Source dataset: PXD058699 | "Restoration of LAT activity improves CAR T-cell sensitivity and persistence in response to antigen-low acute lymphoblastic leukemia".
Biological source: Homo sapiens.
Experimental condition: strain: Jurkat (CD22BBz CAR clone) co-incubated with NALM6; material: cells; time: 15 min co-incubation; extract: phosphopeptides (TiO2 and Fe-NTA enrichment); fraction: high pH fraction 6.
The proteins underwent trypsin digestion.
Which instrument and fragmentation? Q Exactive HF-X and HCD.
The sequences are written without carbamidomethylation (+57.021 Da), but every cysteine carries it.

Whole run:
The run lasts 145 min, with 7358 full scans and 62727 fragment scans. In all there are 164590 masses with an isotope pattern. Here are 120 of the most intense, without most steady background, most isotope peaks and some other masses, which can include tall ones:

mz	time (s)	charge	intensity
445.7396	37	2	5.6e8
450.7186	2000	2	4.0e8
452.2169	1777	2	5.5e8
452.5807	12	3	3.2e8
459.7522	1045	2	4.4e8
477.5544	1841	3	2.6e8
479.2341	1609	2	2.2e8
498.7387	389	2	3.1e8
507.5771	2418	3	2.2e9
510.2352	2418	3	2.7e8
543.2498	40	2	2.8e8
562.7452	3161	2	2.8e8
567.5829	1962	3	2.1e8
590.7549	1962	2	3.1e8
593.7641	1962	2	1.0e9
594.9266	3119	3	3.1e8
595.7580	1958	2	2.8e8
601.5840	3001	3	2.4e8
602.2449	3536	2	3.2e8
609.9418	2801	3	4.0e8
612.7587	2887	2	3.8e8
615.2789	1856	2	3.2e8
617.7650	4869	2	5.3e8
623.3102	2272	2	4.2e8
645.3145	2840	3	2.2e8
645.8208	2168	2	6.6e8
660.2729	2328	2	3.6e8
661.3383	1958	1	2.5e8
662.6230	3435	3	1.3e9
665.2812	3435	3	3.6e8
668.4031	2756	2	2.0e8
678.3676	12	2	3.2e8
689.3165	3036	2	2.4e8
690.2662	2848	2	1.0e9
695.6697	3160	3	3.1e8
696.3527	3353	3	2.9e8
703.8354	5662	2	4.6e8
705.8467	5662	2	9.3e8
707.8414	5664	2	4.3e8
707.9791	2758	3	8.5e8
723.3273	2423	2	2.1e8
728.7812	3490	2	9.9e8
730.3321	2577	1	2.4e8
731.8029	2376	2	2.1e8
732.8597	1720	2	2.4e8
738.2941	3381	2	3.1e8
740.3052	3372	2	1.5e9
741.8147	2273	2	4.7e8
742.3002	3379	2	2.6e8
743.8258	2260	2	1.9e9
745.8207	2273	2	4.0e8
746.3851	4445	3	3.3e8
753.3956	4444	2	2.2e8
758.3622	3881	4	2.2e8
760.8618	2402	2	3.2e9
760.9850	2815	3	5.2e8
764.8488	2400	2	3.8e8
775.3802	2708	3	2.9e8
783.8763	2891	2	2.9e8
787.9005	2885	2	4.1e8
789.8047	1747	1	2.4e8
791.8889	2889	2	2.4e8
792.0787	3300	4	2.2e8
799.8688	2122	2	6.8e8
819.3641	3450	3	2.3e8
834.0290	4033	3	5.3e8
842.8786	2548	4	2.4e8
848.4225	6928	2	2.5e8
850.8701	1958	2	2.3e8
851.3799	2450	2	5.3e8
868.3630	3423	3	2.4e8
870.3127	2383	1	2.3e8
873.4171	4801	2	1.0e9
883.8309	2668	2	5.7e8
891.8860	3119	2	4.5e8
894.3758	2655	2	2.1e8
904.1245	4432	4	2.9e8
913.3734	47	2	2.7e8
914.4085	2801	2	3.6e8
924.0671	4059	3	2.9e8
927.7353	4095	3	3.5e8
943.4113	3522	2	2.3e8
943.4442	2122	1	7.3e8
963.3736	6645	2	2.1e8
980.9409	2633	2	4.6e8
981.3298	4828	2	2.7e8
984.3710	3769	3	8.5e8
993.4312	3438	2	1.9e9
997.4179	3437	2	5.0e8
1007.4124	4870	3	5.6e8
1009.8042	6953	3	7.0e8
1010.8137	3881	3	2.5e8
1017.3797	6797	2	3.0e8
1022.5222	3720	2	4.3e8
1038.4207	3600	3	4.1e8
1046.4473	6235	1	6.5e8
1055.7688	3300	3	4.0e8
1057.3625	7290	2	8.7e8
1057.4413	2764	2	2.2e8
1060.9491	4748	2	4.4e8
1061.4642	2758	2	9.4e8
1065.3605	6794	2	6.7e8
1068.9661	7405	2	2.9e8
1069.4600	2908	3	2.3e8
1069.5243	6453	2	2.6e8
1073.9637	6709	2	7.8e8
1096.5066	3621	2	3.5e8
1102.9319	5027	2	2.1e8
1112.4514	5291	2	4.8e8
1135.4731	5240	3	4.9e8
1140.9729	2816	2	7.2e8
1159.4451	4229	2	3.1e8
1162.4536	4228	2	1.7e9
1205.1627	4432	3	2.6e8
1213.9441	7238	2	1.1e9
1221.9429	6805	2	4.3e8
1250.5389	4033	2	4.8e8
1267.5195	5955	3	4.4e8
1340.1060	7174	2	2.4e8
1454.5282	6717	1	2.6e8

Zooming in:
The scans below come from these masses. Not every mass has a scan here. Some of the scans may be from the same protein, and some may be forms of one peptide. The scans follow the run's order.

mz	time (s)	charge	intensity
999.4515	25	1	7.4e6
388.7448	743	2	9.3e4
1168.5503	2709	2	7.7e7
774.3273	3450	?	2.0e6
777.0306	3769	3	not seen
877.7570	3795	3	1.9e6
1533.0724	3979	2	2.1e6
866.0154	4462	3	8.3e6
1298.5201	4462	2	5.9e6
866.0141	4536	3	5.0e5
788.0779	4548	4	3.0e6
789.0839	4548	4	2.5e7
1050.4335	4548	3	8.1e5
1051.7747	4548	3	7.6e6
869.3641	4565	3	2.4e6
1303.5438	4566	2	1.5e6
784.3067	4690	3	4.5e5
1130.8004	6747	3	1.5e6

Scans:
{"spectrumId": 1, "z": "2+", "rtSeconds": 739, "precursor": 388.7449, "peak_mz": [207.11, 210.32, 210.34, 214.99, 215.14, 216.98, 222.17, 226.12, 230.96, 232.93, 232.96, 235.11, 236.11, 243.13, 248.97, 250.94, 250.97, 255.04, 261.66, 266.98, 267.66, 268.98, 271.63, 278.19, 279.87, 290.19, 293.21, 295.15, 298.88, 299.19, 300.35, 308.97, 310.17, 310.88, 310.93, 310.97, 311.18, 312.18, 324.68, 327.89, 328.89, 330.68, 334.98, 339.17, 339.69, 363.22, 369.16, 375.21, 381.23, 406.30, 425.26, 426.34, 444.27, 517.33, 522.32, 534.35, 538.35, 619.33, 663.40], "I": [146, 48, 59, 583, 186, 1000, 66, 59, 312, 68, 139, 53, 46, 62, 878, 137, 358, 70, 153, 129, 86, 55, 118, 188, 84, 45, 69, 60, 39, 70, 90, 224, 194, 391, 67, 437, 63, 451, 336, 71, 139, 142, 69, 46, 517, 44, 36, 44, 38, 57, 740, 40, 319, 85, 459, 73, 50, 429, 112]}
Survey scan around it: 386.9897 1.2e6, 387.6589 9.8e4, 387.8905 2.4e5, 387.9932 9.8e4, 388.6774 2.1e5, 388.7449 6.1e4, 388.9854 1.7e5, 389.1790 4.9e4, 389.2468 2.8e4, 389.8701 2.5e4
Match: LEQLAAK(+4)
Confidence in the match: 80%
Source protein: E3 SUMO-protein ligase RanBP2 (RANBP2, P49792), if the peptide is right
Peaks accounted for:
- 215.14: a2
- 222.17: y2
- 243.13: b2
- 293.21: y3
- 406.30: y4
- 517.33: y5-NH3
- 534.35: y5
- 663.40: y6

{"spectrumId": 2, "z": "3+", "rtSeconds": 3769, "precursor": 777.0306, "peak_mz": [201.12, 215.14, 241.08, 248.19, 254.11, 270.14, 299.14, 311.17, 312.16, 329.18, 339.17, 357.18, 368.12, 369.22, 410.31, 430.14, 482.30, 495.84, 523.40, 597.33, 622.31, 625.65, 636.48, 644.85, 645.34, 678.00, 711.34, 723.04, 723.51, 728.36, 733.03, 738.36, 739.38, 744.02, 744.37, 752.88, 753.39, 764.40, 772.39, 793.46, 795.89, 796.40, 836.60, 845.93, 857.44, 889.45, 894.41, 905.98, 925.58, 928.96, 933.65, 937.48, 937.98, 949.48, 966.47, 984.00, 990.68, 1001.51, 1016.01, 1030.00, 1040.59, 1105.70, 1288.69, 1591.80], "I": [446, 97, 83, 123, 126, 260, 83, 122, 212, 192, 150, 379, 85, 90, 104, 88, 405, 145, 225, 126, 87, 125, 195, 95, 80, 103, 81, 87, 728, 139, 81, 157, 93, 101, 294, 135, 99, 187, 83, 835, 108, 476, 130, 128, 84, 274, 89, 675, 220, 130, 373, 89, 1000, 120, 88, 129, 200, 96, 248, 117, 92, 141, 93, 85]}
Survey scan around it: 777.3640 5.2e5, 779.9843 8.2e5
Match: SIS(ph)SPSVSSETM(ox)DK(+4)PVDLSTR(+6)
Confidence in the match: 55%
Close rivals: SISS(ph)PSVSSETM(ox)DK(+4)PVDLSTR(+6) - 35%
Source protein: E3 SUMO-protein ligase RanBP2 (RANBP2, P49792)
Fragments explained for the leading candidate:
- 201.12: b2
- 270.14: b3-H3PO4
- 312.16: int. PVD
- 357.18: b4-H3PO4
- 368.12: b3
- 369.22: y3
- 482.30: y4
- 597.33: y5
- 644.85: y11++
- 744.37: parent-H3PO4+++
- 752.88: y13++
- 764.40: y14-CH4SO++
- 793.46: y7
- 796.40: y14++
- 845.93: y15++
- 889.45: y16++
- 905.98: y17-CH4SO++
- 925.58: y8
- 928.96: y17-H2O++
- 937.98: y17++
- 1016.01: y19-H3PO4++
- 1040.59: y9
- 1288.69: y11
- 1591.80: y14

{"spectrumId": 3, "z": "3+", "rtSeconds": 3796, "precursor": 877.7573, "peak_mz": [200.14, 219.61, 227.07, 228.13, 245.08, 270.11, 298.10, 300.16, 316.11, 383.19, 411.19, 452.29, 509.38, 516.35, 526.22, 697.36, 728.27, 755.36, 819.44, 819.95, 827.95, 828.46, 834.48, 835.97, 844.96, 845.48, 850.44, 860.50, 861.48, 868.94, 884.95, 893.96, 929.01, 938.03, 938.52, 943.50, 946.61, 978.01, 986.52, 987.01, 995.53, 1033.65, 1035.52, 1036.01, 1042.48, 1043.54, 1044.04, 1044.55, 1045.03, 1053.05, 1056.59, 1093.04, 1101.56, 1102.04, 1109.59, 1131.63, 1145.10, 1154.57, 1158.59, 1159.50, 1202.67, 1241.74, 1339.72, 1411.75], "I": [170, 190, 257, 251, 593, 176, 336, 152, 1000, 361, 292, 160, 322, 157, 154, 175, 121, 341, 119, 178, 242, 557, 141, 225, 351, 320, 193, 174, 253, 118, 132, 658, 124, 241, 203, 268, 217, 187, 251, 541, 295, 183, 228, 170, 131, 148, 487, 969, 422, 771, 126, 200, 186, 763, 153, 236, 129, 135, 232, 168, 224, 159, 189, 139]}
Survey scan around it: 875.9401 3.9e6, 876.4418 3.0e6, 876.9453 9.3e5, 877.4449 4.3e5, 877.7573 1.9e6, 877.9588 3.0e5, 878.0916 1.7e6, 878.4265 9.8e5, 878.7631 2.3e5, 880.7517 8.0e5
Match: EDALDDSVSSSSVHASPLASS(ph)PVR(+6)K(+4)
Confidence in the match: 70%
Close rivals: EDALDDSVSSSSVHASPLAS(ph)SPVR(+6)K(+4) - 25%
Source protein: E3 SUMO-protein ligase RanBP2 (RANBP2, P49792) (or a close relative)
Fragments explained for the leading candidate:
- 227.07: b2-H2O
- 245.08: b2
- 298.10: b3-H2O
- 300.16: int. DAL
- 316.11: b3
- 411.19: b4-H2O
- 509.38: y4
- 526.22: b5-H2O
- 728.27: b7-H2O
- 850.44: y16++
- 884.95: y17-H2O++
- 893.96: y17++
- 938.03: y19-H3PO4++
- 943.50: y18++
- 946.61: y9-H3PO4
- 978.01: y19-H2O++
- 987.01: y19++
- 995.53: y20-H3PO4++
- 1033.65: y10-H3PO4
- 1035.52: y20-H2O++
- 1036.01: y20-NH3++
- 1053.05: y21-H3PO4++
- 1093.04: y21-H2O++
- 1102.04: y21++
- 1109.59: y22-H3PO4++
- 1131.63: y10
- 1145.10: y23-H3PO4++
- 1158.59: y22++
- 1202.67: y11
- 1241.74: y12-H3PO4
- 1339.72: y12

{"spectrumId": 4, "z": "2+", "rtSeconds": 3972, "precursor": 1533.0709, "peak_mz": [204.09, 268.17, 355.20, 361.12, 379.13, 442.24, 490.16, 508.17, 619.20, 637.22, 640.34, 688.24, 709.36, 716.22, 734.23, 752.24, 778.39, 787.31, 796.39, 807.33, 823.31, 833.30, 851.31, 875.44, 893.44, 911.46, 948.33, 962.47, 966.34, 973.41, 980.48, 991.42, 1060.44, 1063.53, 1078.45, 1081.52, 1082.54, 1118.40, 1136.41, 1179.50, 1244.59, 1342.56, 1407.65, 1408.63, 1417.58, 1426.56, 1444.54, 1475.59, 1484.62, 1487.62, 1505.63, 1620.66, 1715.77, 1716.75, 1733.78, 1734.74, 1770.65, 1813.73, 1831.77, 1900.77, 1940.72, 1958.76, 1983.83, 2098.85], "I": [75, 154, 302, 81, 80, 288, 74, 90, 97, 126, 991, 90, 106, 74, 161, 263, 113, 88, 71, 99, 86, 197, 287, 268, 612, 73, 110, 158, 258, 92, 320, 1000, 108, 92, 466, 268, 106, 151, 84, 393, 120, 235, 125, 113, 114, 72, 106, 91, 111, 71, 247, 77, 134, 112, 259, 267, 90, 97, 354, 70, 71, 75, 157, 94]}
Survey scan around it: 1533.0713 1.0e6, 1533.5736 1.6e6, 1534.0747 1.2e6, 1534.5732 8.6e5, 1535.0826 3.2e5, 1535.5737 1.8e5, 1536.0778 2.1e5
Match: SGSM(ox)EEDVDTS(ph)PGGDYYTSPSS(ph)PTSSSR(+6)
Confidence in the match: 95%
Source protein: Nuclear factor 1 C-type (NFIC, P08651)
Peaks accounted for:
- 268.17: y2
- 355.20: y3
- 361.12: b4-H2O
- 379.13: b4
- 442.24: y4
- 490.16: b5-H2O
- 508.17: b5
- 619.20: b6-H2O
- 637.22: b6
- 640.34: y6
- 709.36: y7-H3PO4
- 734.23: b7-H2O
- 752.24: b7
- 787.31: b8-CH4SO
- 796.39: y8-H3PO4
- 807.33: y7
- 823.31: a8
- 833.30: b8-H2O
- 851.31: b8
- 893.44: y9-H3PO4
- 948.33: b9-H2O
- 966.34: b9
- 973.41: y9-H2O
- 980.48: y10-H3PO4
- 991.42: y9
- 1060.44: y10-H2O
- 1078.45: y10
- 1081.52: y11-H3PO4
- 1136.41: b11-H3PO4
- 1179.50: y11
- 1244.59: y12-H3PO4
- 1342.56: y12
- 1407.65: y13-H3PO4
- 1487.62: y13-H2O
- 1505.63: y13
- 1620.66: y14
- 1733.78: y17-H3PO4
- 1813.73: y17-H2O
- 1831.77: y17
- 1900.77: y18-H3PO4

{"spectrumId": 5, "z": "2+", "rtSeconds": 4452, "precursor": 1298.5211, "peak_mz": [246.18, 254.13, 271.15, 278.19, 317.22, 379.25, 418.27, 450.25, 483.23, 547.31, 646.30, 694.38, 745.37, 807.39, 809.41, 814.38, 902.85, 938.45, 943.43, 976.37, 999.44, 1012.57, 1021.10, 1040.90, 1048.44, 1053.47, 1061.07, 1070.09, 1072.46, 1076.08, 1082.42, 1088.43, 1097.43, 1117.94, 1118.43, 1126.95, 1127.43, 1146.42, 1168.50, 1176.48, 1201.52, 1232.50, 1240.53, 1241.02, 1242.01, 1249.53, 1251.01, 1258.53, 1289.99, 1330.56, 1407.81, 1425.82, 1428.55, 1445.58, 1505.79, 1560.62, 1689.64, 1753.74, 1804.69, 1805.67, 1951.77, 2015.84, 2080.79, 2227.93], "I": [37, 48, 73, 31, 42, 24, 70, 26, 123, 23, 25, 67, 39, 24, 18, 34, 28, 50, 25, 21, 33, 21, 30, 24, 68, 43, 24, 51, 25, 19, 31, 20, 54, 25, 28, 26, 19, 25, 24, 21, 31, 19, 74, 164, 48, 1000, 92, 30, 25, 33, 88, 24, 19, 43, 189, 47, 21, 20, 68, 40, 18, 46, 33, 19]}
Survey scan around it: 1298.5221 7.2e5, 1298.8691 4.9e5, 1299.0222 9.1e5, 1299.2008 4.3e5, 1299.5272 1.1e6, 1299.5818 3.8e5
Match: NRPDYVS(ph)EEEEDDEDFETAVK
Confidence in the match: 99%
Source protein: E3 SUMO-protein ligase RanBP2 (RANBP2, P49792)
Peaks accounted for:
- 246.18: y2
- 254.13: b2-NH3
- 271.15: b2
- 317.22: y3
- 418.27: y4
- 483.23: b4
- 547.31: y5
- 646.30: b5
- 694.38: y6
- 745.37: b6
- 809.41: y7
- 814.38: b7-H3PO4
- 902.85: b15-H3PO4++
- 938.45: y8
- 943.43: b8-H3PO4
- 976.37: b16-H3PO4++
- 1040.90: b17-H3PO4++
- 1053.47: y9
- 1126.95: b19-H3PO4++
- 1168.50: y10
- 1176.48: b20-H3PO4++
- 1201.52: b10-H3PO4
- 1232.50: y20-H2O++
- 1249.53: parent-H3PO4++
- 1330.56: b11-H3PO4
- 1445.58: b12-H3PO4
- 1560.62: b13-H3PO4
- 1689.64: b14-H3PO4
- 1804.69: b15-H3PO4
- 1951.77: b16-H3PO4
- 2015.84: y17-H3PO4
- 2080.79: b17-H3PO4

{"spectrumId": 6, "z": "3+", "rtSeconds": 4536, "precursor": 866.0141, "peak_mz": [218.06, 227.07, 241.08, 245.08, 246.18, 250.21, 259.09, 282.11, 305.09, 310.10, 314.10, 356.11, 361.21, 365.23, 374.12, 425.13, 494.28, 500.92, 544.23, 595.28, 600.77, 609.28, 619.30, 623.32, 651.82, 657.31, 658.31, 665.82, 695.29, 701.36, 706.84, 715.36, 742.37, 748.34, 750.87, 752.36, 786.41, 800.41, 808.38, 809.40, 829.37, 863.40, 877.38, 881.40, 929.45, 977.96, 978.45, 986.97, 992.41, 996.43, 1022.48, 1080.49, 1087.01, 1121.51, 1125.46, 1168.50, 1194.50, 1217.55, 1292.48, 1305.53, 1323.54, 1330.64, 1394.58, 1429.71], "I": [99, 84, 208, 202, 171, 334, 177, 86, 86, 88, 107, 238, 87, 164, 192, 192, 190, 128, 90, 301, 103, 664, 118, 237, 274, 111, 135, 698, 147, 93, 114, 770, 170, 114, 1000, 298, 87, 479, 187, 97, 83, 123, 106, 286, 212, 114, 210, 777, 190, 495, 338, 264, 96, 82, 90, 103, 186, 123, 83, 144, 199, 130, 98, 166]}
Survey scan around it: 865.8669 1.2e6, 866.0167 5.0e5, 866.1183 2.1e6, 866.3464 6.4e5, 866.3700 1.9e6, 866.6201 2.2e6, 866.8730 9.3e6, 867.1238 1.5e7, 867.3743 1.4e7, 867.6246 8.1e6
Match: NRPDY(ph)VSEEEEDDEDFETAVK
Confidence in the match: 45%
Close rivals: NRPDYVS(ph)EEEEDDEDFETAVK - 15%
Source protein: E3 SUMO-protein ligase RanBP2 (RANBP2, P49792), if the peptide is right
Fragments explained for the leading candidate:
- 246.18: y2
- 809.40: y7
- 1168.50: y10

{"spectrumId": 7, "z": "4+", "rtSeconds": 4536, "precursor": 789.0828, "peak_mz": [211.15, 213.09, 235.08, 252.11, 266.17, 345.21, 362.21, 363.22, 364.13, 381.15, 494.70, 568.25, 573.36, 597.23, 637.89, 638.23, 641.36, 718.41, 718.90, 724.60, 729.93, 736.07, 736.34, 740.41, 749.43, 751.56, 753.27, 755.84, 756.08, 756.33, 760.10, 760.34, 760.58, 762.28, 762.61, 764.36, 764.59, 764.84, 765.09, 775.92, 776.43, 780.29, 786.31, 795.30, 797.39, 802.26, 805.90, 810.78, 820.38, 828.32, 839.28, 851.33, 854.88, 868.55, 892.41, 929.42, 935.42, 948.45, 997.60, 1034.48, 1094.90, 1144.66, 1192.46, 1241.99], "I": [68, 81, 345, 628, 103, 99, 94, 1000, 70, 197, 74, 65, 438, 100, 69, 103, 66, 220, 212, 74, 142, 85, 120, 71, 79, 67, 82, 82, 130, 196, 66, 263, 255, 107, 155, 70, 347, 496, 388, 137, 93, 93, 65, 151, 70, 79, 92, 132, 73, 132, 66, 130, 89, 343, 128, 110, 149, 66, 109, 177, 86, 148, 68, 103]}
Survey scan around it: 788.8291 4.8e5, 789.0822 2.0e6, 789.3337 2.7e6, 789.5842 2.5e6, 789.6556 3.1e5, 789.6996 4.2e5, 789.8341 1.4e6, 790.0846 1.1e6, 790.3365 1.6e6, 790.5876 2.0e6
Match: NHETDGGS(ph)AHGDDDDDGPHFEPVVPLPDK(+4)
Confidence in the match: 90%
Close rivals: NHET(ph)DGGSAHGDDDDDGPHFEPVVPLPDK(+4) - 5%
Source protein: E3 SUMO-protein ligase RanBP2 (RANBP2, P49792)
Fragments explained for the leading candidate:
- 211.15: int. PL
- 213.09: int. PD
- 235.08: b2-NH3
- 252.11: b2
- 266.17: y2
- 345.21: y3-H2O
- 363.22: y3
- 364.13: b3-NH3
- 381.15: b3
- 494.70: b10-H3PO4++
- 573.36: y5
- 597.23: b5
- 638.23: b13-H3PO4++
- 641.36: y11++
- 718.41: y13++
- 753.27: b15-H3PO4++
- 762.61: b21+++
- 764.59: parent-H3PO4++++
- 764.84: parent-H3PO4++++ M+1
- 765.09: parent-H3PO4++++ M+2
- 775.92: y14++
- 780.29: b8-H3PO4
- 802.26: b15++
- 810.78: b16-H3PO4++
- 839.28: b17-H3PO4++
- 851.33: b9-H3PO4
- 868.55: y8
- 948.45: y17++
- 997.60: y9
- 1034.48: y19++
- 1144.66: y10
- 1192.46: b23-H3PO4++
- 1241.99: b24-H3PO4++

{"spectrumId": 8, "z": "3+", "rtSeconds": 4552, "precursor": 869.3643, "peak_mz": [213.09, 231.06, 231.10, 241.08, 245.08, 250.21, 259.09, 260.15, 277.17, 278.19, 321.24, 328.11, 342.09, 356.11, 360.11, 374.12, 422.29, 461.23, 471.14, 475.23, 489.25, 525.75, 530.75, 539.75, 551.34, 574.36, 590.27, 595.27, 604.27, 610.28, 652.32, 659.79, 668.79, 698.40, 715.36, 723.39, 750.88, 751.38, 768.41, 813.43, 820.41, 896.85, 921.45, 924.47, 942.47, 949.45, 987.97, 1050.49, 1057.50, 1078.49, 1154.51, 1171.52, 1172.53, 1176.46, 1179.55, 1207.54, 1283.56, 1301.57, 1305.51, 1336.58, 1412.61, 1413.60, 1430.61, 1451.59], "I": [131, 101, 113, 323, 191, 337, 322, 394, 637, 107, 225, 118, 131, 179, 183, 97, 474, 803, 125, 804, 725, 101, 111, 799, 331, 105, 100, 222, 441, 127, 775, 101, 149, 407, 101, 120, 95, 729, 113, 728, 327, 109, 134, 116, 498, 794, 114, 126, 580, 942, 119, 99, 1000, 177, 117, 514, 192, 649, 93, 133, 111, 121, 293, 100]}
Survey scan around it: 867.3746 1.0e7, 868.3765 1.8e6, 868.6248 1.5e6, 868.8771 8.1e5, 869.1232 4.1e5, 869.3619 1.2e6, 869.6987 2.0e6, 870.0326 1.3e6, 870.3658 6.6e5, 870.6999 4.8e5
Match: NR(+6)PDYVS(ph)EEEEDDEDFETAVK(+4)
Confidence in the match: 99%
Source protein: E3 SUMO-protein ligase RanBP2 (RANBP2, P49792)
Peaks accounted for:
- 213.09: int. PD
- 231.06: int. DD
- 231.10: int. ET
- 241.08: int. EE-H2O
- 245.08: int. ED
- 250.21: y2
- 259.09: int. EE
- 260.15: b2-NH3
- 277.17: b2
- 321.24: y3
- 342.09: int. EDD-H2O
- 356.11: int. EED-H2O
- 360.11: int. EDD
- 374.12: int. EED
- 422.29: y4
- 475.23: b8-H3PO4++
- 489.25: b4
- 539.75: b9-H3PO4++
- 551.34: y5
- 604.27: b10-H3PO4++
- 652.32: b5
- 668.79: b11-H3PO4++
- 698.40: y6
- 723.39: a6
- 751.38: b6
- 813.43: y7
- 820.41: b7-H3PO4
- 924.47: y8-H2O
- 942.47: y8
- 949.45: b8-H3PO4
- 1057.50: y9
- 1078.49: b9-H3PO4
- 1154.51: y10-H2O
- 1172.53: y10
- 1176.46: b9
- 1207.54: b10-H3PO4
- 1283.56: y11-H2O
- 1301.57: y11
- 1305.51: b10
- 1336.58: b11-H3PO4
- 1412.61: y12-H2O
- 1430.61: y12
- 1451.59: b12-H3PO4

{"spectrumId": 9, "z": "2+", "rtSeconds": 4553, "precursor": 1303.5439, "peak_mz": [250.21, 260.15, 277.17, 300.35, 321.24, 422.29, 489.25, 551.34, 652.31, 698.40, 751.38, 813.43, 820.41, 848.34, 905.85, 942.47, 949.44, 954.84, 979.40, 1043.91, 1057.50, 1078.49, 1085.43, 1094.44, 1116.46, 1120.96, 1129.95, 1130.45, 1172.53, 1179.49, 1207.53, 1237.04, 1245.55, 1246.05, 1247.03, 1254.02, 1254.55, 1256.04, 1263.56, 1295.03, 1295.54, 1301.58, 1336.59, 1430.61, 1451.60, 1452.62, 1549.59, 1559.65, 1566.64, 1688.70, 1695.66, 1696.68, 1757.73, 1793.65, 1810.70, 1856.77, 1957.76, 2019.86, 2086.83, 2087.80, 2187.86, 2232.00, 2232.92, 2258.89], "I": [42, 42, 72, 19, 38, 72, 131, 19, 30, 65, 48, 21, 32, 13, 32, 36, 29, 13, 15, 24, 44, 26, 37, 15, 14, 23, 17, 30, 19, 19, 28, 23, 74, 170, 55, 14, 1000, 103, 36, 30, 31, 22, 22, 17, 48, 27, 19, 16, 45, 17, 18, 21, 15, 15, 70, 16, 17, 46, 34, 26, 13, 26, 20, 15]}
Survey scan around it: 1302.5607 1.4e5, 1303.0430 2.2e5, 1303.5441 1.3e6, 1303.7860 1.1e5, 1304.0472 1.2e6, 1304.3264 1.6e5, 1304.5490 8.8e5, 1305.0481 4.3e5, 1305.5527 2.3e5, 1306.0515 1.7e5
Same neutral mass as scan 8, at another charge and at about the same time. Shared peaks include scan 8's y5, y6, y7, y8, y9, y10, y11 and y12.
Match: NR(+6)PDYVS(ph)EEEEDDEDFETAVK(+4)
Confidence in the match: 99%
Source protein: E3 SUMO-protein ligase RanBP2 (RANBP2, P49792)
Peaks accounted for:
- 250.21: y2
- 260.15: b2-NH3
- 277.17: b2
- 321.24: y3
- 422.29: y4
- 489.25: b4
- 551.34: y5
- 652.31: b5
- 698.40: y6
- 751.38: b6
- 813.43: y7
- 820.41: b7-H3PO4
- 848.34: b14-H3PO4++
- 905.85: b15-H3PO4++
- 942.47: y8
- 949.44: b8-H3PO4
- 954.84: b15++
- 1043.91: b17-H3PO4++
- 1057.50: y9
- 1078.49: b9-H3PO4
- 1094.44: b18-H3PO4++
- 1116.46: y19-H3PO4++
- 1129.95: b19-H3PO4++
- 1130.45: b19-H3PO4++ M+1
- 1172.53: y10
- 1179.49: b20-H3PO4++
- 1207.53: b10-H3PO4
- 1254.55: parent-H3PO4++
- 1295.03: parent-NH3++
- 1301.58: y11
- 1430.61: y12
- 1451.60: b12-H3PO4
- 1549.59: b12
- 1559.65: y13
- 1566.64: b13-H3PO4
- 1688.70: y14
- 1695.66: b14-H3PO4
- 1696.68: b14-H3PO4 M+1
- 1757.73: y15-H3PO4
- 1793.65: b14
- 1810.70: b15-H3PO4
- 1957.76: b16-H3PO4
- 2019.86: y17-H3PO4
- 2086.83: b17-H3PO4
- 2187.86: b18-H3PO4
- 2258.89: b19-H3PO4

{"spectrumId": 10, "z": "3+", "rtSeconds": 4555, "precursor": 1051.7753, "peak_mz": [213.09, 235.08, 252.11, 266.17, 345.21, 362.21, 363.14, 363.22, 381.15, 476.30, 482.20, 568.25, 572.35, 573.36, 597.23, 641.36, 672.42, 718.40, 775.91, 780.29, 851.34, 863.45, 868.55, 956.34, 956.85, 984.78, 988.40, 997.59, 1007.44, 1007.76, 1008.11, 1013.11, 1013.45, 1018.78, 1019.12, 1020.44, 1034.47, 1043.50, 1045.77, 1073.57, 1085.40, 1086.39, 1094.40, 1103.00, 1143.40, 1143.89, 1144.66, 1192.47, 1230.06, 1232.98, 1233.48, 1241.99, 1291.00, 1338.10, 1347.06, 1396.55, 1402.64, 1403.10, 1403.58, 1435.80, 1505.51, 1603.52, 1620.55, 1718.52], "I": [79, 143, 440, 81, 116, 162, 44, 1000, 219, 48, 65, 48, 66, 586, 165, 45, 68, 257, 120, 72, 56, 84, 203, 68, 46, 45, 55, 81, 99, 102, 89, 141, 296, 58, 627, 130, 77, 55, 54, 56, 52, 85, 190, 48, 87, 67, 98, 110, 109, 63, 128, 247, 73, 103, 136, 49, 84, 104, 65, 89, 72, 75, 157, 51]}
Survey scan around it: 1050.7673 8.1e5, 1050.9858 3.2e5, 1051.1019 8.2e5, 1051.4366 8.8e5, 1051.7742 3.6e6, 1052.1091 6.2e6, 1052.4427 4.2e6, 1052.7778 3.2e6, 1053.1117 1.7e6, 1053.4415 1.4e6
The same neutral mass as scan 7, in a different charge state and at about the same time. Shared peaks include scan 7's y5, y8, y9, y10, y11++, y13++, y14++ and y19++.
Match: NHETDGGS(ph)AHGDDDDDGPHFEPVVPLPDK(+4)
Confidence in the match: 99%
Source protein: E3 SUMO-protein ligase RanBP2 (RANBP2, P49792)
Peaks accounted for:
- 213.09: int. PD
- 235.08: b2-NH3
- 252.11: b2
- 266.17: y2
- 345.21: y3-H2O
- 363.14: b3-H2O
- 363.22: y3
- 381.15: b3
- 476.30: y4
- 482.20: b4
- 573.36: y5
- 597.23: b5
- 641.36: y11++
- 672.42: y6
- 718.40: y13++
- 775.91: y14++
- 780.29: b8-H3PO4
- 851.34: b9-H3PO4
- 868.55: y8
- 956.34: b19-H3PO4++
- 988.40: b10-H3PO4
- 997.59: y9
- 1019.12: parent-H3PO4+++
- 1034.47: y19++
- 1045.77: parent-H2O+++
- 1094.40: b21-H3PO4++
- 1103.00: y20++
- 1143.40: b11
- 1144.66: y10
- 1192.47: b23-H3PO4++
- 1230.06: y24-H3PO4++
- 1241.99: b24-H3PO4++
- 1291.00: b24++
- 1338.10: y26-H3PO4++
- 1347.06: b26-H3PO4++
- 1402.64: y27-H3PO4++
- 1435.80: y13
- 1505.51: b15-H3PO4
- 1603.52: b15
- 1620.55: b16-H3PO4
- 1718.52: b16

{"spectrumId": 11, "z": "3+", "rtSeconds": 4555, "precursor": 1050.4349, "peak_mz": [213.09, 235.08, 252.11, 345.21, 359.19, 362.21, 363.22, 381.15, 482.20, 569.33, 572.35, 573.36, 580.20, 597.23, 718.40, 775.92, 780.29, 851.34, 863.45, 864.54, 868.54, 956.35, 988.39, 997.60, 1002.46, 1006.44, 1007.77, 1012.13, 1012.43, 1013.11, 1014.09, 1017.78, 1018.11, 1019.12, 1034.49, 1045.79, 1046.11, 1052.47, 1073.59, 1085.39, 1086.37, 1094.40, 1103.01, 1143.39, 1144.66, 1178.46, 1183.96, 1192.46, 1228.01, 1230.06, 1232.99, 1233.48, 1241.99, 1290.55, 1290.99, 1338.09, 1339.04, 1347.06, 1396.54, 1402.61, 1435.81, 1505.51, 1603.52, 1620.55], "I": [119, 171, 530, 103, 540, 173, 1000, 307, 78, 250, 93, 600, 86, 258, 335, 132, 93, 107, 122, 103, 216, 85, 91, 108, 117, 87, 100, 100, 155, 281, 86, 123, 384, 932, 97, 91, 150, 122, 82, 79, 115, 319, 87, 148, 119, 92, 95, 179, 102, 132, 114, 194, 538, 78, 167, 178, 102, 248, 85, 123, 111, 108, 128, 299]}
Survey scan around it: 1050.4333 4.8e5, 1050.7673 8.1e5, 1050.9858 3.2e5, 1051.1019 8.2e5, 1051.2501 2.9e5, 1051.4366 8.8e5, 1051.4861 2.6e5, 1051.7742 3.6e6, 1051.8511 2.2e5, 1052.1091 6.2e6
Compared with scan 7, the neutral mass is about 4.02 Da lighter. Recurring here: that scan's b2, b3 and b5. Shifted by that mass: scan 7's y3 to 359.19, y5 to 569.33.
Match: NHETDGGS(ph)AHGDDDDDGPHFEPVVPLPDK
Confidence in the match: 99%
Source protein: E3 SUMO-protein ligase RanBP2 (RANBP2, P49792)
Peaks accounted for:
- 235.08: b2-NH3
- 252.11: b2
- 359.19: y3
- 381.15: b3
- 482.20: b4
- 569.33: y5
- 580.20: b5-NH3
- 597.23: b5
- 780.29: b8-H3PO4
- 851.34: b9-H3PO4
- 956.35: b19-H3PO4++
- 988.39: b10-H3PO4
- 1017.78: parent-H3PO4+++
- 1018.11: parent-H3PO4+++ M+1
- 1086.37: b10
- 1094.40: b21-H3PO4++
- 1143.39: b11
- 1192.46: b23-H3PO4++
- 1241.99: b24-H3PO4++
- 1290.99: b24++
- 1347.06: b26-H3PO4++
- 1505.51: b15-H3PO4
- 1603.52: b15
- 1620.55: b16-H3PO4

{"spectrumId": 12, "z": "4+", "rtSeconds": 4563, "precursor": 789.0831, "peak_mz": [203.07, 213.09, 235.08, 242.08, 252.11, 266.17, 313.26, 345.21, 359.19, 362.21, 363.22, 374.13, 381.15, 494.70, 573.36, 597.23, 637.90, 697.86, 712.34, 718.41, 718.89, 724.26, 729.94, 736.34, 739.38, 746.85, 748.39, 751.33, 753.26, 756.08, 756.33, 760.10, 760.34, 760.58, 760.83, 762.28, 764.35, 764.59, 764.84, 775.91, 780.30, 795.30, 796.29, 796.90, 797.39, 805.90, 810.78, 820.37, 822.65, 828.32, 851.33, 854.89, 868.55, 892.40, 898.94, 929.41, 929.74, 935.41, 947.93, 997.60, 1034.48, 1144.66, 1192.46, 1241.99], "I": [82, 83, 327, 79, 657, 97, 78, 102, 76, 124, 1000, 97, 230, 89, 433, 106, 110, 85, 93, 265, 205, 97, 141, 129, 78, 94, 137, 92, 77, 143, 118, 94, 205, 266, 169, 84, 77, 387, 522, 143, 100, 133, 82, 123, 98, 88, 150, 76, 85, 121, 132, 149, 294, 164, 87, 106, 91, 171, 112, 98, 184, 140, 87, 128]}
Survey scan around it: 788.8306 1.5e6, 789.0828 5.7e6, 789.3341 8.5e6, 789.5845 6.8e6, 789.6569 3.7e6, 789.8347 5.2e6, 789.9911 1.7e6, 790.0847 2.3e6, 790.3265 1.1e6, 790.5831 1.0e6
Same neutral mass as scan 10, in a different charge state and at about the same time. The peaks in common include scan 10's y2, y3, y5, y8, y9, y10, y14++ and y19++.
Match: NHETDGGS(ph)AHGDDDDDGPHFEPVVPLPDK(+4)
Confidence in the match: 90%
Close rivals: NHET(ph)DGGSAHGDDDDDGPHFEPVVPLPDK(+4) - 5%
Source protein: E3 SUMO-protein ligase RanBP2 (RANBP2, P49792)
Fragments explained for the leading candidate:
- 213.09: int. PD
- 235.08: b2-NH3
- 252.11: b2
- 266.17: y2
- 345.21: y3-H2O
- 363.22: y3
- 381.15: b3
- 494.70: b10-H3PO4++
- 573.36: y5
- 597.23: b5
- 753.26: b15-H3PO4++
- 764.59: parent-H3PO4++++
- 764.84: parent-H3PO4++++ M+1
- 775.91: y14++
- 810.78: b16-H3PO4++
- 851.33: b9-H3PO4
- 868.55: y8
- 997.60: y9
- 1034.48: y19++
- 1144.66: y10
- 1192.46: b23-H3PO4++
- 1241.99: b24-H3PO4++

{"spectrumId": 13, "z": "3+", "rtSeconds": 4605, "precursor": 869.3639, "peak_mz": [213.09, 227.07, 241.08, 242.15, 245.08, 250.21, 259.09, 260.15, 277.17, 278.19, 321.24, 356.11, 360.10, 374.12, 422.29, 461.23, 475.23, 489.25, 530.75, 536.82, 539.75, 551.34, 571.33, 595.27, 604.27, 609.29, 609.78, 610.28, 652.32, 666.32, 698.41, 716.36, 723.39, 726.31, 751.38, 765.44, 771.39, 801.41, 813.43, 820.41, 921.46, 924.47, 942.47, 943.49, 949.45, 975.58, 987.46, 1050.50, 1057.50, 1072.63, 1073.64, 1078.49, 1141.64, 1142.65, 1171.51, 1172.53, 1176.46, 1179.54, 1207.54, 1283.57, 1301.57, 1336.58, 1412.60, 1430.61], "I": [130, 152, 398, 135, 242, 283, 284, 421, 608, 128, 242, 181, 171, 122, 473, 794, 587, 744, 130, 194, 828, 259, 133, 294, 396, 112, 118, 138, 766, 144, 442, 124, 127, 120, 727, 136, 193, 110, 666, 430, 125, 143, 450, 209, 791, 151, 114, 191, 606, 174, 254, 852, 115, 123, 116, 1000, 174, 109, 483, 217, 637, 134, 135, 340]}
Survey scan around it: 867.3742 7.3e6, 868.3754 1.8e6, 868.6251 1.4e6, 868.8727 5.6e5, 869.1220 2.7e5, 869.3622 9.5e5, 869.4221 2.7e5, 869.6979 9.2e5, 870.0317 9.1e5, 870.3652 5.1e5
Same precursor as scan 8. Shared peaks include scan 8's y5, y6, y7, y8, y9, y10, y11 and y12.
Match: NR(+6)PDYVS(ph)EEEEDDEDFETAVK(+4)
Confidence in the match: 99%
Source protein: E3 SUMO-protein ligase RanBP2 (RANBP2, P49792)
Peaks accounted for:
- 213.09: int. PD
- 227.07: int. ED-H2O
- 241.08: int. EE-H2O
- 245.08: int. ED
- 250.21: y2
- 259.09: int. EE
- 260.15: b2-NH3
- 277.17: b2
- 321.24: y3
- 356.11: int. EED-H2O
- 360.10: int. EDD
- 374.12: int. EED
- 422.29: y4
- 475.23: b8-H3PO4++
- 489.25: b4
- 539.75: b9-H3PO4++
- 551.34: y5
- 604.27: b10-H3PO4++
- 652.32: b5
- 698.41: y6
- 723.39: a6
- 726.31: b12-H3PO4++
- 751.38: b6
- 813.43: y7
- 820.41: b7-H3PO4
- 924.47: y8-H2O
- 942.47: y8
- 949.45: b8-H3PO4
- 1057.50: y9
- 1078.49: b9-H3PO4
- 1172.53: y10
- 1176.46: b9
- 1207.54: b10-H3PO4
- 1301.57: y11
- 1336.58: b11-H3PO4
- 1412.60: y12-H2O
- 1430.61: y12

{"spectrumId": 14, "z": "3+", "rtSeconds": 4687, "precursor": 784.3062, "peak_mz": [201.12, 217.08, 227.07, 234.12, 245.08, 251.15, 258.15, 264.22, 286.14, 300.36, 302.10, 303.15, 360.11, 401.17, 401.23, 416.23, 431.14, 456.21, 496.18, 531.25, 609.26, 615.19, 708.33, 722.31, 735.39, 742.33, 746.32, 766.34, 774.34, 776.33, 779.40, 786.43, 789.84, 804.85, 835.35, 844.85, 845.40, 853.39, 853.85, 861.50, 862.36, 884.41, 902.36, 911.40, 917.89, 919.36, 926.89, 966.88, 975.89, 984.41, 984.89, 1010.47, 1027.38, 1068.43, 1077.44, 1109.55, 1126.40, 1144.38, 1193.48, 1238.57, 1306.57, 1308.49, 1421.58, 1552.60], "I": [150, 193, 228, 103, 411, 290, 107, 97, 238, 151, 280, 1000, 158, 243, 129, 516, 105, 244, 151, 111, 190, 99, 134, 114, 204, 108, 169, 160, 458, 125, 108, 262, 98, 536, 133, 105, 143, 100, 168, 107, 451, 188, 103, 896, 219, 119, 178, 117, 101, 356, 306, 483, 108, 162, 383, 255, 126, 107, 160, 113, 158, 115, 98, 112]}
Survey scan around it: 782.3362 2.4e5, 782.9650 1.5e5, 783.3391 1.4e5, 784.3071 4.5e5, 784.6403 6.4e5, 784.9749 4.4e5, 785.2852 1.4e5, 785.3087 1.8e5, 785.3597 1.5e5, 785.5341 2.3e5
Match: VGEDEDGS(ph)DEEVVHNEDIHF
Confidence in the match: 99%
Source protein: E3 SUMO-protein ligase RanBP2 (RANBP2, P49792)
Peaks accounted for:
- 217.08: int. ED-CO
- 227.07: int. ED-H2O
- 245.08: int. ED
- 251.15: int. IH
- 258.15: a3
- 286.14: b3
- 302.10: int. GED
- 303.15: y2
- 360.11: int. DED
- 401.17: b4
- 416.23: y3
- 431.14: int. GEDE
- 456.21: y7++
- 496.18: int. HNED
- 531.25: y4
- 774.34: y6
- 776.33: y13-H3PO4++
- 804.85: y14-H3PO4++
- 844.85: y14-H2O++
- 853.85: y14++
- 862.36: y15-H3PO4++
- 902.36: y15-H2O++
- 911.40: y7
- 919.36: b17-H3PO4++
- 926.89: y16-H3PO4++
- 966.88: y16-H2O++
- 975.89: y16++
- 984.41: y17-H3PO4++
- 1010.47: y8
- 1077.44: y19-H3PO4++
- 1109.55: y9
- 1126.40: y19++
- 1144.38: b11-H3PO4
- 1238.57: y10

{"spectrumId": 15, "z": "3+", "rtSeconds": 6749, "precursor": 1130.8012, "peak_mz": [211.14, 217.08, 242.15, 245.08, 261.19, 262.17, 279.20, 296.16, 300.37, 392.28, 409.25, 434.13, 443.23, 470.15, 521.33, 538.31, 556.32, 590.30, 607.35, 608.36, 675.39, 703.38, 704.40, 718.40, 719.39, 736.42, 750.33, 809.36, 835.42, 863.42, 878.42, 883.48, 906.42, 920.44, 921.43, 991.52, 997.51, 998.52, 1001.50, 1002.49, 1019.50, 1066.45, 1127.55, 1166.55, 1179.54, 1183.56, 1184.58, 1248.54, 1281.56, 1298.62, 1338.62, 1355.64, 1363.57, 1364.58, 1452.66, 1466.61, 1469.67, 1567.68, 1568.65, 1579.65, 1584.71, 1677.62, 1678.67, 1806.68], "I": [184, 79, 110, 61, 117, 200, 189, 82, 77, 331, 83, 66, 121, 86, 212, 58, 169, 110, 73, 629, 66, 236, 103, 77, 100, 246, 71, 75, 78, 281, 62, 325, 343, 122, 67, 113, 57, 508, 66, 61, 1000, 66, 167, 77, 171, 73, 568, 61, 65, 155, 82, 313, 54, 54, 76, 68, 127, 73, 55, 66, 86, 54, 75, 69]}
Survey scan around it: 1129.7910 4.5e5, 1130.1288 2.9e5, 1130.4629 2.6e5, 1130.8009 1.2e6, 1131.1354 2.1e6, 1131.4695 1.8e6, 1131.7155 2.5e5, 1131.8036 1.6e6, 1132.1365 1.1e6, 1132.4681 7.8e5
Match: LPPTFFCGVCSDT(ph)DEDNGNGEDFQSELQK(+4)
Confidence in the match: 55%
Close rivals: LPPTFFCGVCS(ph)DTDEDNGNGEDFQSELQK(+4) - 45%
Source protein: E3 SUMO-protein ligase RanBP2 (RANBP2, P49792)
Fragments explained for the leading candidate:
- 211.14: b2
- 217.08: int. SE
- 242.15: int. LQ
- 245.08: int. DE
- 261.19: y2-H2O
- 262.17: y2-NH3
- 279.20: y2
- 296.16: int. PPT
- 392.28: y3
- 409.25: b4
- 443.23: int. PPTF
- 521.33: y4
- 538.31: b5-H2O
- 556.32: b5
- 590.30: int. PPTFF
- 608.36: y5
- 675.39: a6
- 703.38: b6
- 718.40: y6-H2O
- 719.39: y6-NH3
- 736.42: y6
- 750.33: int. PPTFFC
- 835.42: a7
- 863.42: b7
- 883.48: y7
- 920.44: b8
- 991.52: a9
- 998.52: y8
- 1001.50: b9-H2O
- 1019.50: b9
- 1127.55: y9
- 1179.54: b10
- 1184.58: y10
- 1298.62: y11
- 1338.62: y12-NH3
- 1355.64: y12
- 1363.57: b12-H2O
- 1364.58: b12-H2O M+1
- 1452.66: y13-NH3
- 1469.67: y13
- 1567.68: y14-NH3
- 1579.65: b14-H3PO4
- 1584.71: y14
- 1677.62: b14
- 1806.68: b15

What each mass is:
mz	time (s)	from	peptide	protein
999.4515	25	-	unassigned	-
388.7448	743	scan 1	LEQLAAK(+4) (uncertain)	RANBP2, if the peptide is right
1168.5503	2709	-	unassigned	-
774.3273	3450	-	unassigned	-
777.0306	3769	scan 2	SIS(ph)SPSVSSETM(ox)DK(+4)PVDLSTR(+6) (site uncertain)	RANBP2
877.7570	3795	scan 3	EDALDDSVSSSSVHASPLASS(ph)PVR(+6)K(+4) (site uncertain)	RANBP2 (or a close relative)
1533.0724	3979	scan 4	SGSM(ox)EEDVDTS(ph)PGGDYYTSPSS(ph)PTSSSR(+6)	NFIC
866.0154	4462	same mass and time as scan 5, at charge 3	NRPDYVS(ph)EEEEDDEDFETAVK	RANBP2
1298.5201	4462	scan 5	NRPDYVS(ph)EEEEDDEDFETAVK	RANBP2
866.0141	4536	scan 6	NRPDY(ph)VSEEEEDDEDFETAVK (only a guess)	RANBP2, if the peptide is right
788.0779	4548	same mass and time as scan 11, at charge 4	NHETDGGS(ph)AHGDDDDDGPHFEPVVPLPDK	RANBP2
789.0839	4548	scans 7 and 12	NHETDGGS(ph)AHGDDDDDGPHFEPVVPLPDK(+4) (site uncertain)	RANBP2
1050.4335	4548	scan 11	NHETDGGS(ph)AHGDDDDDGPHFEPVVPLPDK	RANBP2
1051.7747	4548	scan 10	NHETDGGS(ph)AHGDDDDDGPHFEPVVPLPDK(+4)	RANBP2
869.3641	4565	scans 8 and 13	NR(+6)PDYVS(ph)EEEEDDEDFETAVK(+4)	RANBP2
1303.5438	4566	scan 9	NR(+6)PDYVS(ph)EEEEDDEDFETAVK(+4)	RANBP2
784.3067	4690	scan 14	VGEDEDGS(ph)DEEVVHNEDIHF	RANBP2
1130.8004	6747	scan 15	LPPTFFCGVCSDT(ph)DEDNGNGEDFQSELQK(+4) (site uncertain)	RANBP2

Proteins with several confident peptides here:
- Scans 2, 3, 5, 7, 8, 9, 10, 11, 12, 13, 14 and 15: 6 peptides of E3 SUMO-protein ligase RanBP2 (RANBP2, P49792). These scans cover residues 1153-1181, 2231-2255, 2662-2682, 2731-2759, 2802-2822 and 2893-2912 of its 3224 residues. 1 of the peptides could also come from a close relative. Scans 1 and 6 may belong here too.